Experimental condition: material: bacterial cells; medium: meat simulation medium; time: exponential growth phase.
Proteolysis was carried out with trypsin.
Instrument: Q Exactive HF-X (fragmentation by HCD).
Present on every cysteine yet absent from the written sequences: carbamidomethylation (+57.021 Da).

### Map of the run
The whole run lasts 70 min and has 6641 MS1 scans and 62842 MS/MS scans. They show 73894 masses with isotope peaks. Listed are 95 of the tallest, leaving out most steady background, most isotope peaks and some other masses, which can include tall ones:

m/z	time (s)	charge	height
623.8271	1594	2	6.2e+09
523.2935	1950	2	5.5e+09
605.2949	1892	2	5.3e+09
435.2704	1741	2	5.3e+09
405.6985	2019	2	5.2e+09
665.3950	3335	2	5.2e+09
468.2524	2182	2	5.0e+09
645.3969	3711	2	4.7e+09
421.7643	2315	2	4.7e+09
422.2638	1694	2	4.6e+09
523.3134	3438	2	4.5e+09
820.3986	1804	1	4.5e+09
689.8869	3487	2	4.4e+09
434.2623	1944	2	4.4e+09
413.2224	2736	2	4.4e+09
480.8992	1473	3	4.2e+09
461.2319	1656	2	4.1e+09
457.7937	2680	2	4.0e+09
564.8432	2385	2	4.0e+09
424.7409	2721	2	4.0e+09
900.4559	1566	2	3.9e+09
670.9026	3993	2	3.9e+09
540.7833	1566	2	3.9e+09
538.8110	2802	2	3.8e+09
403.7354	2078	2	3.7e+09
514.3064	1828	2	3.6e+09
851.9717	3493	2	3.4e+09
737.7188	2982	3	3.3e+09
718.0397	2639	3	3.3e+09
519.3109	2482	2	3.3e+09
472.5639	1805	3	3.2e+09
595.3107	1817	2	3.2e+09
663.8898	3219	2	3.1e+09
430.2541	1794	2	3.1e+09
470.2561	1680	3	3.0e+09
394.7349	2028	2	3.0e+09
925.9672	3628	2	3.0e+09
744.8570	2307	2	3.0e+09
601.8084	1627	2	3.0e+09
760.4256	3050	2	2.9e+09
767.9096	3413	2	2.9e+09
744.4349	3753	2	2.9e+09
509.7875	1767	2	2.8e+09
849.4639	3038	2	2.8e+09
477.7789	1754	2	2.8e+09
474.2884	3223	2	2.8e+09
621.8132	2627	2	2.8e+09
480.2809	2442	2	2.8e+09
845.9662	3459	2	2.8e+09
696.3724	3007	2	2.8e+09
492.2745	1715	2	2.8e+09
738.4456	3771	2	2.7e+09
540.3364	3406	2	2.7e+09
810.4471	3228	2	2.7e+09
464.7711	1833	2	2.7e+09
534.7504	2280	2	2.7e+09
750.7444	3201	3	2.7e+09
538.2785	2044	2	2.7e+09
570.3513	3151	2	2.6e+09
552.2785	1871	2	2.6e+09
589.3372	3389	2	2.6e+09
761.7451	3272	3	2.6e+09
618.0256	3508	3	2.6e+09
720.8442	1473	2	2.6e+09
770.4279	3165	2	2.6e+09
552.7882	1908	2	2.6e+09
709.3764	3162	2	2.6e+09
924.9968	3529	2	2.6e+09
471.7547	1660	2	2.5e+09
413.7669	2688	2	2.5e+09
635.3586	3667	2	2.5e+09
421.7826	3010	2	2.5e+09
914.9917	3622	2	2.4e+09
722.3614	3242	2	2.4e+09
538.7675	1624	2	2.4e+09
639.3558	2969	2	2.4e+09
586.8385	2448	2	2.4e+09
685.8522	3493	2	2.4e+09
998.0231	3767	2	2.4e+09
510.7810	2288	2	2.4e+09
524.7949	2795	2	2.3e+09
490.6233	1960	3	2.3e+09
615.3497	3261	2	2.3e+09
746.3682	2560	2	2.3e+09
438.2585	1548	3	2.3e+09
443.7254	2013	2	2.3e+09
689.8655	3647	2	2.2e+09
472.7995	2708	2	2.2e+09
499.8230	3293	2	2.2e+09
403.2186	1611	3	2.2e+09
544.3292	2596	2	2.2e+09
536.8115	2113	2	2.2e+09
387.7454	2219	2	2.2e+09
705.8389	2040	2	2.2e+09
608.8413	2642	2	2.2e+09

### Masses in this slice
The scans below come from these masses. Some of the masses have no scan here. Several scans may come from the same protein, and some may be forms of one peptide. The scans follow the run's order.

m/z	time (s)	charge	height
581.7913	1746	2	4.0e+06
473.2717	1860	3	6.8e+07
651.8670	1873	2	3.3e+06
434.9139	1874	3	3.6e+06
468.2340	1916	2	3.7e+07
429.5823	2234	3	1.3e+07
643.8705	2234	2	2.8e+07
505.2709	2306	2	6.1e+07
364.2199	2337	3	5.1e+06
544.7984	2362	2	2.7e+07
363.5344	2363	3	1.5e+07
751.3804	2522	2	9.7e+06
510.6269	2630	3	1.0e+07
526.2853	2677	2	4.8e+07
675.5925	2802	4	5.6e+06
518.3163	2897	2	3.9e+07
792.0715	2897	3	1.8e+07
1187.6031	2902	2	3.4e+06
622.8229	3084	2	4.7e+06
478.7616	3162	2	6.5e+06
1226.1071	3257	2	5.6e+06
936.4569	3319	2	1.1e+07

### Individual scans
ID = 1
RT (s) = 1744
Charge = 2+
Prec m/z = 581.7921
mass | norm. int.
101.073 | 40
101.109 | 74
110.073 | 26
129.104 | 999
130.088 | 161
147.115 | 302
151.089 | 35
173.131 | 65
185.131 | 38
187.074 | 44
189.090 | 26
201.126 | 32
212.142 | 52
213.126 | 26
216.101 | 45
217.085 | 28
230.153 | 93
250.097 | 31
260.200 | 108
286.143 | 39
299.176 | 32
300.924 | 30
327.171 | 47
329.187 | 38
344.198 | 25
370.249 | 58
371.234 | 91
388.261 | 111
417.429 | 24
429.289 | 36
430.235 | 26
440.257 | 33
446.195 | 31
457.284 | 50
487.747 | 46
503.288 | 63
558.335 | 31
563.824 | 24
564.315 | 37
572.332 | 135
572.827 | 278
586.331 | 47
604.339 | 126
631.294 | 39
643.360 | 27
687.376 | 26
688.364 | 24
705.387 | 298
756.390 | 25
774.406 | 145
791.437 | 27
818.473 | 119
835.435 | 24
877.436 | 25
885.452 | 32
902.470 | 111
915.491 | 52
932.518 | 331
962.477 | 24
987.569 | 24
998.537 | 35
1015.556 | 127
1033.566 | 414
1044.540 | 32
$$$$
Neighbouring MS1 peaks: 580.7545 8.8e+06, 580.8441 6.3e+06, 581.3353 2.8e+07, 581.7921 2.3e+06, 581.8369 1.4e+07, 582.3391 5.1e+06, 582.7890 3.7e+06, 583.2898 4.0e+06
Shortlist: {"GEVFVHAM[Oxidation]EK": "30%"}
Annotated peaks:
  147.115 y1
  631.294 y5
  877.436 y7
  187.074 b2
  286.143 b3
  129.104 y1-H2O
  130.088 y1-NH3
  430.235 y4-CH4SO
  101.109 immonium K
  110.073 immonium H

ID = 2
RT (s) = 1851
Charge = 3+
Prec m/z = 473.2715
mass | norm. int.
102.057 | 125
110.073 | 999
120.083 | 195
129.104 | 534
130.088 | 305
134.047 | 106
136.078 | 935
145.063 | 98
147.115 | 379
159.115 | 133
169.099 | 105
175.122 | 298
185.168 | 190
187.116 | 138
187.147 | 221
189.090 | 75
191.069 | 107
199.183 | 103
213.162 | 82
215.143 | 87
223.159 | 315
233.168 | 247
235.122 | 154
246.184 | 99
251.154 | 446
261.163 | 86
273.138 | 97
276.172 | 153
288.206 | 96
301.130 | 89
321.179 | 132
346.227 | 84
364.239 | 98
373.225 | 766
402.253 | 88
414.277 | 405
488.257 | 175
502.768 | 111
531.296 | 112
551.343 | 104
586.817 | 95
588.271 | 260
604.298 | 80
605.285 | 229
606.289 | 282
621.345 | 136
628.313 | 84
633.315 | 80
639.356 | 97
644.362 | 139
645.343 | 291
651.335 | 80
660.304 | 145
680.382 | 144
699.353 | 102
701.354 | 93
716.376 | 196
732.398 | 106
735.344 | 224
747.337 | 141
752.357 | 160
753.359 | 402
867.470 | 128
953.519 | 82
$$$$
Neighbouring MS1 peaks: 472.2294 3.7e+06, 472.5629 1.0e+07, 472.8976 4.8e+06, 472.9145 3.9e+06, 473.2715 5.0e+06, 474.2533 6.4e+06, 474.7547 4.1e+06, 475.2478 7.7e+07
Shortlist: {"HLITSSVEHPAVK": "99%"}
Annotated peaks:
  147.115 y1
  246.184 y2
  159.115 y3²⁺
  414.277 y4
  551.343 y5
  276.172 y5²⁺
  680.382 y6
  953.519 y9
  251.154 b2
  364.239 b3
  639.356 b6
  867.470 b8
  502.768 b9²⁺
  586.817 b11²⁺
  129.104 y1-H2O
  130.088 y1-NH3
  346.227 b3-H2O
  621.345 b6-H2O
  223.159 a2
  102.057 immonium E
  110.073 immonium H
Probably co-isolated: YGPHTLSGDDPTR [z=3] - y1 175.122, y3 373.225, y4 488.257, y6 660.304, y7 747.337

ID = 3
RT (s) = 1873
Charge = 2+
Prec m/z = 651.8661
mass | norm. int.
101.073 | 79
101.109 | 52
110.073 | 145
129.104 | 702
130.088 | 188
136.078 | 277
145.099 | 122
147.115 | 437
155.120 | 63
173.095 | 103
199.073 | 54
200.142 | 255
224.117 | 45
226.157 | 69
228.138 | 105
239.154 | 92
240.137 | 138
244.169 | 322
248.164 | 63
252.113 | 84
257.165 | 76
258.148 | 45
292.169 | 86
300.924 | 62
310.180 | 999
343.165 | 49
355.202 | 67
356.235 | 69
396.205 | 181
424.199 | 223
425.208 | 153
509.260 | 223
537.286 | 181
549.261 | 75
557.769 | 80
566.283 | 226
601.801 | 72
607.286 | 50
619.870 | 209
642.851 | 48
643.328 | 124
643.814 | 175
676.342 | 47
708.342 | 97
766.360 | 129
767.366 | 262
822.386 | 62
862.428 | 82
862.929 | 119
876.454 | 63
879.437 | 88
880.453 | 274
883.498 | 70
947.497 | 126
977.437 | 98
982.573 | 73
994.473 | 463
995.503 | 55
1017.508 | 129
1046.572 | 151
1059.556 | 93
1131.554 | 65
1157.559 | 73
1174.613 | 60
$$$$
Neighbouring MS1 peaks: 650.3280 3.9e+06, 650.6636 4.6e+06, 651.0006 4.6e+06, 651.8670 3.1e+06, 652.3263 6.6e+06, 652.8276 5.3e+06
Shortlist: {"KQVASIM[Oxidation]GVEPK": "99%"}
Annotated peaks:
  147.115 y1
  244.169 y2
  676.342 y6
  876.454 y8
  947.497 y9
  1046.572 y10
  1174.613 y11
  257.165 b2
  356.235 b3
  1059.556 b10
  129.104 y1-H2O
  130.088 y1-NH3
  226.157 y2-H2O
  355.202 y3-H2O
  883.498 y9-CH4SO
  982.573 y10-CH4SO
  239.154 b2-H2O
  240.137 b2-NH3
  101.109 a1
  619.870 parent-CH4SO²⁺
  642.851 parent-H2O²⁺
  258.148 VAS internal
  101.073 immonium Q

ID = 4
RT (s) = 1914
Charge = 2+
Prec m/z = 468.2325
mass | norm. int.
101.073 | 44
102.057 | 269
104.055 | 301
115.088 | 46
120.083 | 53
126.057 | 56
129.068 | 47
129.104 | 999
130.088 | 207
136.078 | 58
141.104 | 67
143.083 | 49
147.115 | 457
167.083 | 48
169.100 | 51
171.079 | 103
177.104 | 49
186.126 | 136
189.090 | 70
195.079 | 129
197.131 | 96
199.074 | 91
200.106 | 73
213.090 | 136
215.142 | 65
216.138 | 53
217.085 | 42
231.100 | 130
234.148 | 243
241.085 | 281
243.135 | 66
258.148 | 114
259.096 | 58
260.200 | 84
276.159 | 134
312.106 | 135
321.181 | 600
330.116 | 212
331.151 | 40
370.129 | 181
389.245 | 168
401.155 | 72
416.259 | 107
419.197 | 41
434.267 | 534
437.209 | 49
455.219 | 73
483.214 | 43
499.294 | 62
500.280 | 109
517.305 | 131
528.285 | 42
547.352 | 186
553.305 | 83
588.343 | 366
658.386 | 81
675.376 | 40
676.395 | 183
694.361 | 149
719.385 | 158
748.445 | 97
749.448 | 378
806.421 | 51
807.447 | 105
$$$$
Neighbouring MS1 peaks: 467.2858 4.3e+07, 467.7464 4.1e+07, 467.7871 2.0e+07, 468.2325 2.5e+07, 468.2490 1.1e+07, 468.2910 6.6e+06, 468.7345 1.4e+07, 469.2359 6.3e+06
Shortlist: {"ESMAQLEK": "90%"}
Annotated peaks:
  147.115 y1
  276.159 y2
  389.245 y3
  517.305 y4
  588.343 y5
  719.385 y6
  806.421 y7
  217.085 b2
  129.104 y1-H2O
  130.088 y1-NH3
  258.148 y2-H2O
  499.294 y4-H2O
  500.280 y4-NH3
  199.074 b2-H2O
  330.116 b3-H2O
  401.155 b4-H2O
  102.057 a1
  189.090 a2
  331.151 MAQ internal
  101.073 immonium Q
  104.055 immonium M
Probably co-isolated: EEEILSSK [z=2] - y2 234.148, b2 259.096, y3 321.181, y4 434.267, y5 547.352, y6 676.395

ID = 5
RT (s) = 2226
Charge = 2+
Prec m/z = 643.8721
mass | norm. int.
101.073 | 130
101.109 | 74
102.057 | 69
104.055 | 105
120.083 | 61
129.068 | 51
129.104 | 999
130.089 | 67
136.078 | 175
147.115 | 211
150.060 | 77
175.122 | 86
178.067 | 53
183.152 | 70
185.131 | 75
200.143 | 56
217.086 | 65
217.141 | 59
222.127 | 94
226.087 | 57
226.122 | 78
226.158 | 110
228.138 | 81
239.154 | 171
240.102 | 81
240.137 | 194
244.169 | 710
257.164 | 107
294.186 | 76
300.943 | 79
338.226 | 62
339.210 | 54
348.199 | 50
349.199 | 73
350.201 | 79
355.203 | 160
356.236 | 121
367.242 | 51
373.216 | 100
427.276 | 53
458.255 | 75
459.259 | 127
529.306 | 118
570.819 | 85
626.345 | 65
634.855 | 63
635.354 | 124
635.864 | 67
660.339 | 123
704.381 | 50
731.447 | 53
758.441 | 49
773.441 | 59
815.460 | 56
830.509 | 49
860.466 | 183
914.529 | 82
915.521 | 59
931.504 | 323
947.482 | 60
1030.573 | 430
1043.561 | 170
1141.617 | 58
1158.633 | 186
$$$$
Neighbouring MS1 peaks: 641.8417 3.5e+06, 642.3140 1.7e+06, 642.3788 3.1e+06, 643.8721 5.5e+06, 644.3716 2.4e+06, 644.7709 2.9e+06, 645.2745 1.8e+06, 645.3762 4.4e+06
Against scan 3, this peptide measures about 15.99 Da lighter. Recurring here: that scan's b2, b3, y1 and y2. Moved by the same mass: scan 3's b10 to 1043.561, y6 to 660.339, y8 to 860.466, y9 to 931.504, y10 to 1030.573.
Shortlist: {"KQVASIMGVEPK": "99%"}
Annotated peaks:
  147.115 y1
  244.169 y2
  373.216 y3
  529.306 y5
  660.339 y6
  773.441 y7
  860.466 y8
  931.504 y9
  1030.573 y10
  1158.633 y11
  257.164 b2
  356.236 b3
  427.276 b4
  758.441 b7
  815.460 b8
  914.529 b9
  1043.561 b10
  570.819 b11²⁺
  129.104 y1-H2O
  130.089 y1-NH3
  226.158 y2-H2O
  355.203 y3-H2O
  1141.617 y11-NH3
  239.154 b2-H2O
  240.137 b2-NH3
  338.226 b3-H2O
  339.210 b3-NH3
  101.109 a1
  634.855 parent-H2O²⁺
  635.354 parent-NH3²⁺
  200.143 QV-CO internal
  228.138 QV internal
  101.073 immonium Q
  102.057 immonium E
  104.055 immonium M

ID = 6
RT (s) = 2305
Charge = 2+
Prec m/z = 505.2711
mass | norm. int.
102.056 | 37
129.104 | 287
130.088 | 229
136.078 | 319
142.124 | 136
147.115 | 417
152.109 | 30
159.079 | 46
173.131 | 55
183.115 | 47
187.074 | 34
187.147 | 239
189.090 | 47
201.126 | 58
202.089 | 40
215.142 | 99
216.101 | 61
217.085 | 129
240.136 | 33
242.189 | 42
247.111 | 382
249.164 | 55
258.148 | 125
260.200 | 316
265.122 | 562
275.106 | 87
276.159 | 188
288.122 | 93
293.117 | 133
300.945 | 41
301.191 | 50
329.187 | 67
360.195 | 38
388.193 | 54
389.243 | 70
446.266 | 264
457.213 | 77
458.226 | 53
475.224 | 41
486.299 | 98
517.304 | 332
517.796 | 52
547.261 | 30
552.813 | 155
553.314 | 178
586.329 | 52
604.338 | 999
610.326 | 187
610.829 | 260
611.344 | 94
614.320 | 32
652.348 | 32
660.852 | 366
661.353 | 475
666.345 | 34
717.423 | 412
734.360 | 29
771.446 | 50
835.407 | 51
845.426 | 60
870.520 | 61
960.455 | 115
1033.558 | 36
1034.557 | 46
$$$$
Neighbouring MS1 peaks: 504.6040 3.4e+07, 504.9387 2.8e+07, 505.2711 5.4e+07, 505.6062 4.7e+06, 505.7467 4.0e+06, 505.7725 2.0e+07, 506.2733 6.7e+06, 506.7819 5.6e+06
Shortlist: {"EYLSAGLEK": "99%"}
Annotated peaks:
  147.115 y1
  276.159 y2
  389.243 y3
  446.266 y4
  517.304 y5
  604.338 y6
  717.423 y7
  293.117 b2
  129.104 y1-H2O
  130.088 y1-NH3
  258.148 y2-H2O
  586.329 y6-H2O
  275.106 b2-H2O
  388.193 b3-H2O
  475.224 b4-H2O
  102.056 a1
  265.122 a2
  159.079 SA internal
  173.131 LS-CO internal
  183.115 LS-H2O internal
  201.126 LS internal
  216.101 SAG internal
  329.187 LSAG internal
  136.078 immonium Y

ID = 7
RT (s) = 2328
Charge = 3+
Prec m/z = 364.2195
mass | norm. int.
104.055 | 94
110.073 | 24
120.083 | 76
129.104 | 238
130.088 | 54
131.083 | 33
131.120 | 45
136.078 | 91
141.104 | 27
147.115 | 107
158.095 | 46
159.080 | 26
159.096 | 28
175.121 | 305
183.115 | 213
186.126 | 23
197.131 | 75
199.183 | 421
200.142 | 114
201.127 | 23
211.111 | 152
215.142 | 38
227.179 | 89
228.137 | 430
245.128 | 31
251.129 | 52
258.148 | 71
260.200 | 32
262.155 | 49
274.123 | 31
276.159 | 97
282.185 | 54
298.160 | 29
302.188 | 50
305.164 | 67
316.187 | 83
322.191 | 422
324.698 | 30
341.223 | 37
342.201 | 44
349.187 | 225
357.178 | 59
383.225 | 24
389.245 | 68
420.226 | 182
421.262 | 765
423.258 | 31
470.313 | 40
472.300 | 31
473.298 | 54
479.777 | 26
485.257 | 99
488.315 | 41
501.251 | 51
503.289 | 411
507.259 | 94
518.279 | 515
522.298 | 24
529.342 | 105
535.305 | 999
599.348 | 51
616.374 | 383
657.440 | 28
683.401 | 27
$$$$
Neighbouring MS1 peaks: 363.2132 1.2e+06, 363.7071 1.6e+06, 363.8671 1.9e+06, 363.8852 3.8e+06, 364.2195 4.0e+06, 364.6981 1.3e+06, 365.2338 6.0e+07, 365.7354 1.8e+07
Shortlist: {"IKLDLSASSR picked at isotope +1": "80%"}
Annotated peaks:
  175.121 y1
  262.155 y2
  349.187 y3
  420.226 y4
  507.259 y5
  158.095 y1-NH3
  245.128 y2-NH3
  479.777 y9-H2O²⁺

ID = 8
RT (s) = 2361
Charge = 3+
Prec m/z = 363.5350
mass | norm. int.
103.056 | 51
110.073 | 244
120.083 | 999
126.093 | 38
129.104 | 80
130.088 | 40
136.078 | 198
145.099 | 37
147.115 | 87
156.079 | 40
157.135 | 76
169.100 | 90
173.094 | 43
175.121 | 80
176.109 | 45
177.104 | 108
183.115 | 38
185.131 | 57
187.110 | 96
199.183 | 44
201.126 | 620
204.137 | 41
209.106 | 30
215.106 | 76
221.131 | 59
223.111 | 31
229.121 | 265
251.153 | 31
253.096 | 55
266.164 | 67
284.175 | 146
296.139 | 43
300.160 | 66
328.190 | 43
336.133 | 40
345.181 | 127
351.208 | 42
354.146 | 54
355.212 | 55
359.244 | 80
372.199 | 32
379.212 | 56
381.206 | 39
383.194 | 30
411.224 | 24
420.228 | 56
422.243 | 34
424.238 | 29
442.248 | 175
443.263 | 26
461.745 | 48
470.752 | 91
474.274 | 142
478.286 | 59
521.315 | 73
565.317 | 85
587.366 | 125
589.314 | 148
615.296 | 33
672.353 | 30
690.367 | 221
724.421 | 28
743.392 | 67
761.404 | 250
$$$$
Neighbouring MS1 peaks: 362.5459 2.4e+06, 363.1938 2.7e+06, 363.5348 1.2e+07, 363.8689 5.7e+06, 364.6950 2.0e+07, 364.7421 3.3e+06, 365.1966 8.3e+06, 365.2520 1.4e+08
Shortlist: {"VDLATFSAHK": "99%"}
Annotated peaks:
  147.115 y1
  284.175 y2
  355.212 y3
  442.248 y4
  589.314 y5
  690.367 y6
  761.404 y7
  381.206 y7²⁺
  215.106 b2
  328.190 b3
  129.104 y1-H2O
  130.088 y1-NH3
  266.164 y2-H2O
  424.238 y4-H2O
  672.353 y6-H2O
  743.392 y7-H2O
  372.199 y7-H2O²⁺
  187.110 a2
  145.099 AT-CO internal
  157.135 LA-CO internal
  173.094 AT internal
  185.131 LA internal
  201.126 DL-CO internal
  209.106 AH internal
  229.121 DL internal
  296.139 SAH internal
  300.160 DLA internal
  110.073 immonium H
  120.083 immonium F

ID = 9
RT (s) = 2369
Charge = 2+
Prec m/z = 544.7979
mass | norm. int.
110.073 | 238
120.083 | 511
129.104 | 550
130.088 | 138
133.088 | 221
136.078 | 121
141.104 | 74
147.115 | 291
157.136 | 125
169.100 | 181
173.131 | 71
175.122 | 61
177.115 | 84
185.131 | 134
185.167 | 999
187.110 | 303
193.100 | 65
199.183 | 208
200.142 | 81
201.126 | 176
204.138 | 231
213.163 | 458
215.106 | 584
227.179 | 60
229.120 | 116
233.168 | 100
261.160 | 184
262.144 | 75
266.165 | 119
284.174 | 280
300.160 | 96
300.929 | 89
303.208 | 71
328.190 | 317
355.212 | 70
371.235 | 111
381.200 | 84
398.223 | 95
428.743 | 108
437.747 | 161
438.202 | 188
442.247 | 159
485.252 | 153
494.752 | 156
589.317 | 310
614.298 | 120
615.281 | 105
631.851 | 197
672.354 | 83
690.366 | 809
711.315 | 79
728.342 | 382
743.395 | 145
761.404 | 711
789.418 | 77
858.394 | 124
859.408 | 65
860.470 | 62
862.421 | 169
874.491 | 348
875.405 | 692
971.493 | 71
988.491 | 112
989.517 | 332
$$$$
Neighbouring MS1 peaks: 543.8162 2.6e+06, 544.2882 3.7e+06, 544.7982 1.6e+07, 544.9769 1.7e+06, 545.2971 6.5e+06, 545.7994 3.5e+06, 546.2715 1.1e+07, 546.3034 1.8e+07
The same neutral mass as scan 8, in a different charge state and at about the same time. Recurring here: scan 8's b3, y1, y2, y3, y4, y5, y6 and y7.
Shortlist: {"VDLATFSAHK": "99%"}
Annotated peaks:
  147.115 y1
  284.174 y2
  355.212 y3
  442.247 y4
  589.317 y5
  690.366 y6
  761.404 y7
  874.491 y8
  437.747 y8²⁺
  989.517 y9
  215.106 b2
  328.190 b3
  129.104 y1-H2O
  130.088 y1-NH3
  266.165 y2-H2O
  672.354 y6-H2O
  743.395 y7-H2O
  428.743 y8-H2O²⁺
  187.110 a2
  157.136 LA-CO internal
  185.131 LA internal
  201.126 DL-CO internal
  229.120 DL internal
  300.160 DLA internal
  110.073 immonium H
  120.083 immonium F

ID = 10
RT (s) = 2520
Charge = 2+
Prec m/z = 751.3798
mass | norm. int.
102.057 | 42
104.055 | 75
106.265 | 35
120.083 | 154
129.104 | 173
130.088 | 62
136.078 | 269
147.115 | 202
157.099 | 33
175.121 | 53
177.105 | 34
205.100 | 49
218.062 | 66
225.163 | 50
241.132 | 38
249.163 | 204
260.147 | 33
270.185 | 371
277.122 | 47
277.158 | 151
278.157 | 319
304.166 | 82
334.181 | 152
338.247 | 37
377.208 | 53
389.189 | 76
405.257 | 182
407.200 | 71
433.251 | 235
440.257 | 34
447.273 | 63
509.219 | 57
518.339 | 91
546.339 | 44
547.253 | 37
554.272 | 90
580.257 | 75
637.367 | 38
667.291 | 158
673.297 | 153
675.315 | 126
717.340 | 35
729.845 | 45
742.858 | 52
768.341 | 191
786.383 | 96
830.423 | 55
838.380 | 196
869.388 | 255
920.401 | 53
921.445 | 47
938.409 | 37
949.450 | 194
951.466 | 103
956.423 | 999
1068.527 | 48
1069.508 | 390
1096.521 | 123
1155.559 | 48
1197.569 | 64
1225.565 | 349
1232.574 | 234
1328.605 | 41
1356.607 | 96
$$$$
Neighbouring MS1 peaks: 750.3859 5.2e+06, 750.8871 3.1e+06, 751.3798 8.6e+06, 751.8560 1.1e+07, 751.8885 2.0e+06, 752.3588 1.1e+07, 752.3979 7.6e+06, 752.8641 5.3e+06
Shortlist: {"VGIYISTTSACSSR": "99%"}
Annotated peaks:
  175.121 y1
  509.219 y4
  580.257 y5
  667.291 y6
  768.341 y7
  869.388 y8
  956.423 y9
  1069.508 y10
  1232.574 y11
  157.099 b2
  270.185 b3
  433.251 b4
  546.339 b5
  938.409 y9-H2O
  129.104 a2
  405.257 a4
  518.339 a5
  249.163 IY-CO internal
  277.158 IY internal
  334.181 GIY internal
  136.078 immonium Y
Probably co-isolated: TREGNDLYFEMK [z=2] - y1 147.115, y2 278.157, y3 407.200, y4 554.272, b6 673.297, y5 717.340, b7 786.383, y6 830.423, b8 949.450, b9 1096.521, b10 1225.565, b11 1356.607

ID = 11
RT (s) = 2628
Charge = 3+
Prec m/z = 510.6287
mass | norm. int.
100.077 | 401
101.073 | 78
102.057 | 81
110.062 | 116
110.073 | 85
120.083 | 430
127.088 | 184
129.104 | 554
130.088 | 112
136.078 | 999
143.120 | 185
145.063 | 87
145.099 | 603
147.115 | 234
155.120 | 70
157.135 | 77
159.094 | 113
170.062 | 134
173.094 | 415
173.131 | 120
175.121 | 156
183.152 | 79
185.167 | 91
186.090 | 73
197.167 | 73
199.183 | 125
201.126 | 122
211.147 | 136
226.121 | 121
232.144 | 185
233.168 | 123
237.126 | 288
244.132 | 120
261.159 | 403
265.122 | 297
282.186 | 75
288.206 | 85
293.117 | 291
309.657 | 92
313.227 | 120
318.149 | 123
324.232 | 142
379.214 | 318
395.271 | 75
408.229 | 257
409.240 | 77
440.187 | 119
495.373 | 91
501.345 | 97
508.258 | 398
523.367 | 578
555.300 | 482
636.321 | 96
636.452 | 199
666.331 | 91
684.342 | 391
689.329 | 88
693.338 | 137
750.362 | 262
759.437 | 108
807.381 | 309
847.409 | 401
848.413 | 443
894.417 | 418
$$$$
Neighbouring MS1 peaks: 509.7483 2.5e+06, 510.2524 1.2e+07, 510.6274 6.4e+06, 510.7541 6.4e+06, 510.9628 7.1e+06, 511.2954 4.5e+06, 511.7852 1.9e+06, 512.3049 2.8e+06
Shortlist: {"KIAPLLSGGGQEFGR": "99%"}
Annotated peaks:
  175.121 y1
  232.144 y2
  379.214 y3
  508.258 y4
  636.321 y5
  693.338 y6
  750.362 y7
  807.381 y8
  894.417 y9
  313.227 b3
  523.367 b5
  636.452 b6
  309.657 y5-H2O²⁺
  495.373 a5
  282.186 IAP internal
  324.232 PLL internal
  395.271 IAPL internal
  101.073 immonium Q
  102.057 immonium E
  120.083 immonium F
Probably co-isolated: ATYEFFNK [z=2] - y1 147.115, b2 173.094, y2 261.159, y3 408.229, y4 555.300, y5 684.342, y6 847.409

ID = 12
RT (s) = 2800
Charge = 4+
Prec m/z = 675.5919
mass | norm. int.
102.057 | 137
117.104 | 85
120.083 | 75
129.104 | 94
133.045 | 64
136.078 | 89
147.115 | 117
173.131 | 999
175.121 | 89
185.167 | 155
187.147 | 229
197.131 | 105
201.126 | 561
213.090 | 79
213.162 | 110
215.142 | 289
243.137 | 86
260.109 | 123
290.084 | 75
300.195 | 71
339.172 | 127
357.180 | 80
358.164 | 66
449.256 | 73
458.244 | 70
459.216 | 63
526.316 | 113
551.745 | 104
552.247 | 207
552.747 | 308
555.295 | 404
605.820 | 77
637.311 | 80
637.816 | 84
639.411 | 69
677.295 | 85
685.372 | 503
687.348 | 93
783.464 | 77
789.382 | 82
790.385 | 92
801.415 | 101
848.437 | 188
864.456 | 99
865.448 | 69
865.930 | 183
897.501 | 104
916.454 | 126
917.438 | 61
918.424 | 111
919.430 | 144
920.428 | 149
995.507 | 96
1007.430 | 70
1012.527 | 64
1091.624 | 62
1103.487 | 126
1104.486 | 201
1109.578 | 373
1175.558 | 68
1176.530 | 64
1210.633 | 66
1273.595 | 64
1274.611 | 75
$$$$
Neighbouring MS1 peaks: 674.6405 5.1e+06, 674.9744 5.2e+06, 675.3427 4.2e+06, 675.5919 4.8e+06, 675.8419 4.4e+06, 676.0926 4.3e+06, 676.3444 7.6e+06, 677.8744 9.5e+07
Shortlist: {"SIVCETESGHYILTPDNGSLTHIR": "90%"}
Annotated peaks:
  175.121 y1
  526.316 y4
  783.464 y7
  897.501 y8
  449.256 y8²⁺
  1012.527 y9
  1109.578 y10
  555.295 y10²⁺
  1210.633 y11
  605.820 y11²⁺
  201.126 b2
  300.195 b3
  995.507 y9-NH3
  173.131 a2
  102.057 immonium E
  133.045 immonium C(cam)
  136.078 immonium Y

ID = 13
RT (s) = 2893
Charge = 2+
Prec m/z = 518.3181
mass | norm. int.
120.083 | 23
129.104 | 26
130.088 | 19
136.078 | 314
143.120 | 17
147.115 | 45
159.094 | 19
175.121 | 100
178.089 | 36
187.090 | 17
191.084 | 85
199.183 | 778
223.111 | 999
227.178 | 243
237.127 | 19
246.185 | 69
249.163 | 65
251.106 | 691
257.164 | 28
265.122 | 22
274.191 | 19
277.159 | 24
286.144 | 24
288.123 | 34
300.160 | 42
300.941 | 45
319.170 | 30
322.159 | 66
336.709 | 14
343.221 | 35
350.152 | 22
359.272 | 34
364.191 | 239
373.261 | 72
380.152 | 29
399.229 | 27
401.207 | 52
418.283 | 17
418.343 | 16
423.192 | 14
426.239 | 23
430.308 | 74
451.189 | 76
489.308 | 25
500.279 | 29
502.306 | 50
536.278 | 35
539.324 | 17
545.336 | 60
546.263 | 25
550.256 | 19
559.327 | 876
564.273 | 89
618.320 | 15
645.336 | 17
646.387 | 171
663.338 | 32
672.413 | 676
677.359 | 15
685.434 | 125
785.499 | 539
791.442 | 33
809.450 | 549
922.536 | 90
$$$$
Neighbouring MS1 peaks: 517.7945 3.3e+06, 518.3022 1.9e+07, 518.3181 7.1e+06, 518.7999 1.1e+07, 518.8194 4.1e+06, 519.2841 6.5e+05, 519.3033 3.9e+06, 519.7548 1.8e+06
Shortlist: {"LLYTDALVK": "90%"}
Annotated peaks:
  147.115 y1
  246.185 y2
  359.272 y3
  430.308 y4
  545.336 y5
  646.387 y6
  809.450 y7
  922.536 y8
  227.178 b2
  677.359 b6
  129.104 y1-H2O
  130.088 y1-NH3
  791.442 y7-H2O
  199.183 a2
  288.123 TDA internal
  300.160 DAL internal
  380.152 YTD internal
  399.229 DALV internal
  401.207 TDAL internal
  451.189 YTDA internal
  136.078 immonium Y

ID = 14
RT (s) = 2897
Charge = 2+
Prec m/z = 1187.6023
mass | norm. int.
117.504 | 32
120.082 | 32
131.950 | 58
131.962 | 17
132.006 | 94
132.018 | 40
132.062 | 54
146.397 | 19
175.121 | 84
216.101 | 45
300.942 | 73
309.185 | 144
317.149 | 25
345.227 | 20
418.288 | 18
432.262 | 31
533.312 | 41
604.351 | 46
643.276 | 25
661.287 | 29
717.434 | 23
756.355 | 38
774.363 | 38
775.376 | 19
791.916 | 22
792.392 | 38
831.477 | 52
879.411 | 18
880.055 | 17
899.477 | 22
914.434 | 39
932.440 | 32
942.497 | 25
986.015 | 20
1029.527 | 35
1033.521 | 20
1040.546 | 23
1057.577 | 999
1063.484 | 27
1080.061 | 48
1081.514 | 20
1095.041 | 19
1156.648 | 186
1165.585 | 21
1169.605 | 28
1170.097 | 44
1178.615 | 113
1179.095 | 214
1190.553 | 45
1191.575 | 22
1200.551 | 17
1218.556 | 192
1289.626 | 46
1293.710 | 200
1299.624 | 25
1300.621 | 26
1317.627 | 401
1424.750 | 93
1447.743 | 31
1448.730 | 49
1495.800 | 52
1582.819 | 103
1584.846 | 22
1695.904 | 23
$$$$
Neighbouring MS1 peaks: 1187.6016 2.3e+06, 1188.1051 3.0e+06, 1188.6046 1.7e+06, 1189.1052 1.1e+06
Shortlist: {"SQTSSSTLSAMHVPENLATSAVR": "99%"}
Annotated peaks:
  175.121 y1
  345.227 y3
  432.262 y4
  533.312 y5
  604.351 y6
  717.434 y7
  831.477 y8
  1057.577 y10
  1156.648 y11
  1293.710 y12
  1424.750 y13
  1495.800 y14
  1582.819 y15
  791.916 y15²⁺
  1695.904 y16
  942.497 y18²⁺
  986.015 y19²⁺
  1029.527 y20²⁺
  1080.061 y21²⁺
  216.101 b2
  317.149 b3
  879.411 b9
  1218.556 b12
  1317.627 b13
  1040.546 y10-NH3
  661.287 b7-H2O
  932.440 b10-H2O
  1063.484 b11-H2O
  1200.551 b12-H2O
  1299.624 b13-H2O
  1289.626 a13
  1179.095 parent-NH3²⁺
  1300.621 b13-H2O M+1

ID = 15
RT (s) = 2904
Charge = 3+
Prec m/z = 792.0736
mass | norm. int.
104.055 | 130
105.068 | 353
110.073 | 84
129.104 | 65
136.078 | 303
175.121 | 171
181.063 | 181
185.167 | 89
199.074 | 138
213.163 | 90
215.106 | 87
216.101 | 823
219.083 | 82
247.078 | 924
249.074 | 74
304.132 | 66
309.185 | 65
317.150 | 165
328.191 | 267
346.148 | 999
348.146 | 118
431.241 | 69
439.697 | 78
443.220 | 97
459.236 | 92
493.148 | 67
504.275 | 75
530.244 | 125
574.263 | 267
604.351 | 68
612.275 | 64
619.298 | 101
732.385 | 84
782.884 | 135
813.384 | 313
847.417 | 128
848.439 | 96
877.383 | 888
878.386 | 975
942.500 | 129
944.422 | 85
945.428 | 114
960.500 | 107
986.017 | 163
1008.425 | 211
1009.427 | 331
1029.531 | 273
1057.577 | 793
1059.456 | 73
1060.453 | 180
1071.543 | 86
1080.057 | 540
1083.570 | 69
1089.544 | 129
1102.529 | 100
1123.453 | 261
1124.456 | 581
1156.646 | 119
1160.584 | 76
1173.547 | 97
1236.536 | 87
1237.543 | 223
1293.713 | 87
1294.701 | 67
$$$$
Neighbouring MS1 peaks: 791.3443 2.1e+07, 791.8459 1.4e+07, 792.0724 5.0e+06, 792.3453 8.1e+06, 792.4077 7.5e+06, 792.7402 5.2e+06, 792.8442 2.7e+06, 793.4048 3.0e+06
The same neutral mass as scan 14, at another charge and at about the same time. The peaks in common include that scan's y6, y10, y11, y12, y18²⁺, y19²⁺, y20²⁺ and y21²⁺.
Shortlist: {"SQTSSSTLSAMHVPENLATSAVR": "99%"}
Annotated peaks:
  175.121 y1
  604.351 y6
  1057.577 y10
  1156.646 y11
  1293.713 y12
  942.500 y18²⁺
  986.017 y19²⁺
  1029.531 y20²⁺
  1080.057 y21²⁺
  216.101 b2
  317.150 b3
  1071.543 y21-NH3²⁺
  199.074 b2-NH3
  104.055 immonium M
  110.073 immonium H

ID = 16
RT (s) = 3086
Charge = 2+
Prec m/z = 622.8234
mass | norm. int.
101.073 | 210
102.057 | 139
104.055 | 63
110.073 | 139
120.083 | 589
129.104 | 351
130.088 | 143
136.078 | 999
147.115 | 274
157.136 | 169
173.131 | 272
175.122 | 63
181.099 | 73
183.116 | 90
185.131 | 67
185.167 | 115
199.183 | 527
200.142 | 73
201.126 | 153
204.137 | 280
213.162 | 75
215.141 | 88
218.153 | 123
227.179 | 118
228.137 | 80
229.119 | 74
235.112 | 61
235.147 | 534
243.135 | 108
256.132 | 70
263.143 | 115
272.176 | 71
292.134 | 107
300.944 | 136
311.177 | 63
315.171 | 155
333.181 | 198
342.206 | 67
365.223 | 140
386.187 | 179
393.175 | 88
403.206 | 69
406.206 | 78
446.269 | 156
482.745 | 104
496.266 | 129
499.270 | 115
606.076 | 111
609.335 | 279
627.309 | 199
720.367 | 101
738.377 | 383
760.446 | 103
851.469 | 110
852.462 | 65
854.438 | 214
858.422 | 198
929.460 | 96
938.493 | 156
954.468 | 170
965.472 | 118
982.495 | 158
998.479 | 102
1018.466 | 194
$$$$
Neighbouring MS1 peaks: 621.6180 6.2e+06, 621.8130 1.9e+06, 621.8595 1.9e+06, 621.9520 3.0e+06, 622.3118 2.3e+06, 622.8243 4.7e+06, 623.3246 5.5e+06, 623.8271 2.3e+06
Shortlist: {"VYQNIMMFAK": "99%"}
Annotated peaks:
  147.115 y1
  218.153 y2
  365.223 y3
  496.266 y4
  627.309 y5
  854.438 y7
  982.495 y8
  263.143 b2
  129.104 y1-H2O
  130.088 y1-NH3
  200.142 y2-H2O
  201.126 y2-NH3
  965.472 y8-NH3
  235.147 a2
  101.073 immonium Q
  104.055 immonium M
  120.083 immonium F
  136.078 immonium Y

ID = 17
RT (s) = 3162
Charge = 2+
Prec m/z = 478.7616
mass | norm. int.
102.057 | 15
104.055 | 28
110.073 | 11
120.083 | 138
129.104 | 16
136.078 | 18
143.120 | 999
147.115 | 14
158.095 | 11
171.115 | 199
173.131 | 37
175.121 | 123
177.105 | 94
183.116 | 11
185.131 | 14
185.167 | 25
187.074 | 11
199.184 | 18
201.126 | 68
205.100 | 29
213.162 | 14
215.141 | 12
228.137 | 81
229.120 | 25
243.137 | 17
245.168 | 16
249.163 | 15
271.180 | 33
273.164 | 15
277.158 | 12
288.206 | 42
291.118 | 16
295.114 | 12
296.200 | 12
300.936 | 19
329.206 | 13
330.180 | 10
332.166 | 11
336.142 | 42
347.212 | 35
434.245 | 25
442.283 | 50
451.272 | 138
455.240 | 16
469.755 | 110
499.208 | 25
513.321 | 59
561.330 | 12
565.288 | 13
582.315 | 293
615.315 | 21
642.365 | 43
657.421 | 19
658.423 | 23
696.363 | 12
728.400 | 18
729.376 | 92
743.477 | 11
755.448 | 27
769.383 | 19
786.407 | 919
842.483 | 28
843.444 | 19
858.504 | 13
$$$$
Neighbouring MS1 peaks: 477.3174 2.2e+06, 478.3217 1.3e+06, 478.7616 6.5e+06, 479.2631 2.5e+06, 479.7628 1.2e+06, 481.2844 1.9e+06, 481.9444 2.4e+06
Shortlist: {"GIGFMYIR": "99%"}
Annotated peaks:
  175.121 y1
  288.206 y2
  451.272 y3
  582.315 y4
  786.407 y6
  171.115 b2
  228.137 b3
  158.095 y1-NH3
  271.180 y2-NH3
  434.245 y3-NH3
  565.288 y4-NH3
  769.383 y6-NH3
  143.120 a2
  469.755 parent-H2O²⁺
  177.105 GF-CO internal
  205.100 GF internal
  249.163 YI-CO internal
  277.158 YI internal
  295.114 MY internal
  336.142 GFM internal
  499.208 GFMY internal
  104.055 immonium M
  120.083 immonium F
  136.078 immonium Y

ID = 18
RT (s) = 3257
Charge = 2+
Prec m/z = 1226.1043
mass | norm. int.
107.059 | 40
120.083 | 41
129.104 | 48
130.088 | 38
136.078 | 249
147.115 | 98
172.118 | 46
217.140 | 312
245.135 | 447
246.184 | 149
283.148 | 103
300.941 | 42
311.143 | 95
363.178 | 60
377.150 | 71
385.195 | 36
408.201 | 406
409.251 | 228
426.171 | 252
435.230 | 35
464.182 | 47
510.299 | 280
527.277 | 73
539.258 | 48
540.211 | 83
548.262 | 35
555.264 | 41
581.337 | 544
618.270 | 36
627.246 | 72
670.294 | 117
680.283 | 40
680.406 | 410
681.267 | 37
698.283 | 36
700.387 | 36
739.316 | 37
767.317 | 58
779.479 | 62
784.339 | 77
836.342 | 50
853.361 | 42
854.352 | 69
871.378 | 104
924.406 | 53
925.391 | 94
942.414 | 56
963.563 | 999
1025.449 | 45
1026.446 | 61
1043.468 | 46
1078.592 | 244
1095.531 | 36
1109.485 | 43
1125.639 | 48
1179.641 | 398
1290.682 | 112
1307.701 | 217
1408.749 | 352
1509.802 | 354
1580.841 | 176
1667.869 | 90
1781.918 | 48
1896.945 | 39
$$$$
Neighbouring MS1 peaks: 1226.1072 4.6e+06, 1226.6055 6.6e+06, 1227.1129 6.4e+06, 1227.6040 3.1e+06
Shortlist: {"MIYFDNSATTQTDPSVVATYVK": "99%"}
Annotated peaks:
  147.115 y1
  246.184 y2
  409.251 y3
  510.299 y4
  581.337 y5
  680.406 y6
  779.479 y7
  963.563 y9
  1078.592 y10
  1179.641 y11
  1307.701 y12
  1408.749 y13
  1509.802 y14
  1580.841 y15
  1667.869 y16
  1781.918 y17
  1896.945 y18
  245.135 b2
  408.201 b3
  670.294 b5
  784.339 b6
  871.378 b7
  942.414 b8
  1043.468 b9
  129.104 y1-H2O
  130.088 y1-NH3
  1290.682 y12-NH3
  1095.531 y20-NH3²⁺
  767.317 b6-NH3
  853.361 b7-H2O
  854.352 b7-NH3
  924.406 b8-H2O
  925.391 b8-NH3
  1025.449 b9-H2O
  1026.446 b9-NH3
  217.140 a2
  283.148 YF-CO internal
  311.143 YF internal
  377.150 FDN internal
  426.171 YFD internal
  435.230 VATY internal
  464.182 FDNS internal
  539.258 IYFD internal
  120.083 immonium F
  136.078 immonium Y

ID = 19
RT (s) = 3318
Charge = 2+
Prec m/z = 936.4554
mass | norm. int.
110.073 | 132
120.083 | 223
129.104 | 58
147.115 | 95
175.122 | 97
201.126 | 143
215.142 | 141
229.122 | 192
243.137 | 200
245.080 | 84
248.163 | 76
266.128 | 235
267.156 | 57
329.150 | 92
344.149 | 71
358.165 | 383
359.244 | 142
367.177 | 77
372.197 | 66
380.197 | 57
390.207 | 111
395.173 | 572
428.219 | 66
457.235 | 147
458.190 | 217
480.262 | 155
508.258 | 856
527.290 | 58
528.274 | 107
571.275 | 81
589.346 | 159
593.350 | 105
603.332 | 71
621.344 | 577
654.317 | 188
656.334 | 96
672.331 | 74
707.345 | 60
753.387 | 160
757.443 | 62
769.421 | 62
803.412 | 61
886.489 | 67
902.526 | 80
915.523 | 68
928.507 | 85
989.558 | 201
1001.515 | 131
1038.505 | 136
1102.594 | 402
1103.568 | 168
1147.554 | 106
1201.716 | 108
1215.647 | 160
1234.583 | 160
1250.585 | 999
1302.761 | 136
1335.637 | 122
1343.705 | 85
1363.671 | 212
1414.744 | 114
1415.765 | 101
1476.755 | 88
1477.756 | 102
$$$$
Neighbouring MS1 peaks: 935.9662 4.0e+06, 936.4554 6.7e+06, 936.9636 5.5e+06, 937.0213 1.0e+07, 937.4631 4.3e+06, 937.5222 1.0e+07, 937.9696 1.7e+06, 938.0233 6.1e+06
Shortlist: {"EIFFTSGGTEGDNWAIK": "90%"}
Annotated peaks:
  147.115 y1
  803.412 y7
  1147.554 y11
  1234.583 y12
  1335.637 y13
  243.137 b2
  390.207 b3
  129.104 y1-H2O
  372.197 b3-H2O
  707.345 b6-H2O
  215.142 a2
  120.083 immonium F

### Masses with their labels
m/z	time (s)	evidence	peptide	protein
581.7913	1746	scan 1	GEVFVHAM[Oxidation]EK (only a guess)	Cysteine desulfurase family protein (A0AAW9JX89), if the peptide is right
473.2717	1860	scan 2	HLITSSVEHPAVK	Cysteine desulfurase family protein (A0AAW9JX89)
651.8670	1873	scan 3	KQVASIM[Oxidation]GVEPK	Cysteine desulfurase family protein (A0AAW9JX89)
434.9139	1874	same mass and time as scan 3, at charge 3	KQVASIM[Oxidation]GVEPK	Cysteine desulfurase family protein (A0AAW9JX89)
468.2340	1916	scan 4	ESMAQLEK	Cysteine desulfurase family protein (A0AAW9JX89)
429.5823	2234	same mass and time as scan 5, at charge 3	KQVASIMGVEPK	Cysteine desulfurase family protein (A0AAW9JX89)
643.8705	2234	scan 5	KQVASIMGVEPK	Cysteine desulfurase family protein (A0AAW9JX89)
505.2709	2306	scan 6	EYLSAGLEK	Cysteine desulfurase family protein (A0AAW9JX89)
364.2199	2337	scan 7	IKLDLSASSR picked at isotope +1 (uncertain)	Cysteine desulfurase family protein (A0AAW9JX89), if the peptide is right
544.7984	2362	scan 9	VDLATFSAHK	Cysteine desulfurase family protein (A0AAW9JX89)
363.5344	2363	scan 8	VDLATFSAHK	Cysteine desulfurase family protein (A0AAW9JX89)
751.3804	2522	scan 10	VGIYISTTSACSSR	Cysteine desulfurase family protein (A0AAW9JX89)
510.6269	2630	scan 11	KIAPLLSGGGQEFGR	Cysteine desulfurase family protein (A0AAW9JX89)
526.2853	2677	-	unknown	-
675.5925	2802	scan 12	SIVCETESGHYILTPDNGSLTHIR	S-adenosyl-l-methionine hydroxide adenosyltransferase family protein (A0AAW9K209)
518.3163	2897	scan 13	LLYTDALVK	Cysteine desulfurase family protein (A0AAW9JX89)
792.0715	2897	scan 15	SQTSSSTLSAMHVPENLATSAVR	Cysteine desulfurase family protein (A0AAW9JX89)
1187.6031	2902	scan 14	SQTSSSTLSAMHVPENLATSAVR	Cysteine desulfurase family protein (A0AAW9JX89)
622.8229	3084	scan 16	VYQNIMMFAK	S-adenosyl-l-methionine hydroxide adenosyltransferase family protein (A0AAW9K209)
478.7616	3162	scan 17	GIGFMYIR	Cysteine desulfurase family protein (A0AAW9JX89)
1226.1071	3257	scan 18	MIYFDNSATTQTDPSVVATYVK	Cysteine desulfurase family protein (A0AAW9JX89)
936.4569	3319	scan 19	EIFFTSGGTEGDNWAIK	Cysteine desulfurase family protein (A0AAW9JX89)

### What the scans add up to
- Scans 2, 3, 4, 5, 6, 8, 9, 10, 11, 13, 14, 15, 17, 18 and 19: 12 peptides of Cysteine desulfurase family protein (RAK27_16265, A0AAW9JX89). These scans cover residues 1-22, 50-78, 90-110, 193-202, 208-215, 219-233, 252-260, 269-277 and 313-349 of its 379 residues. Scans 1 and 7 may belong here too.
- Scans 12 and 16: 2 peptides of S-adenosyl-l-methionine hydroxide adenosyltransferase family protein (RAK27_03765, A0AAW9K209). These scans cover residues 80-103 and 222-231 of its 285 residues.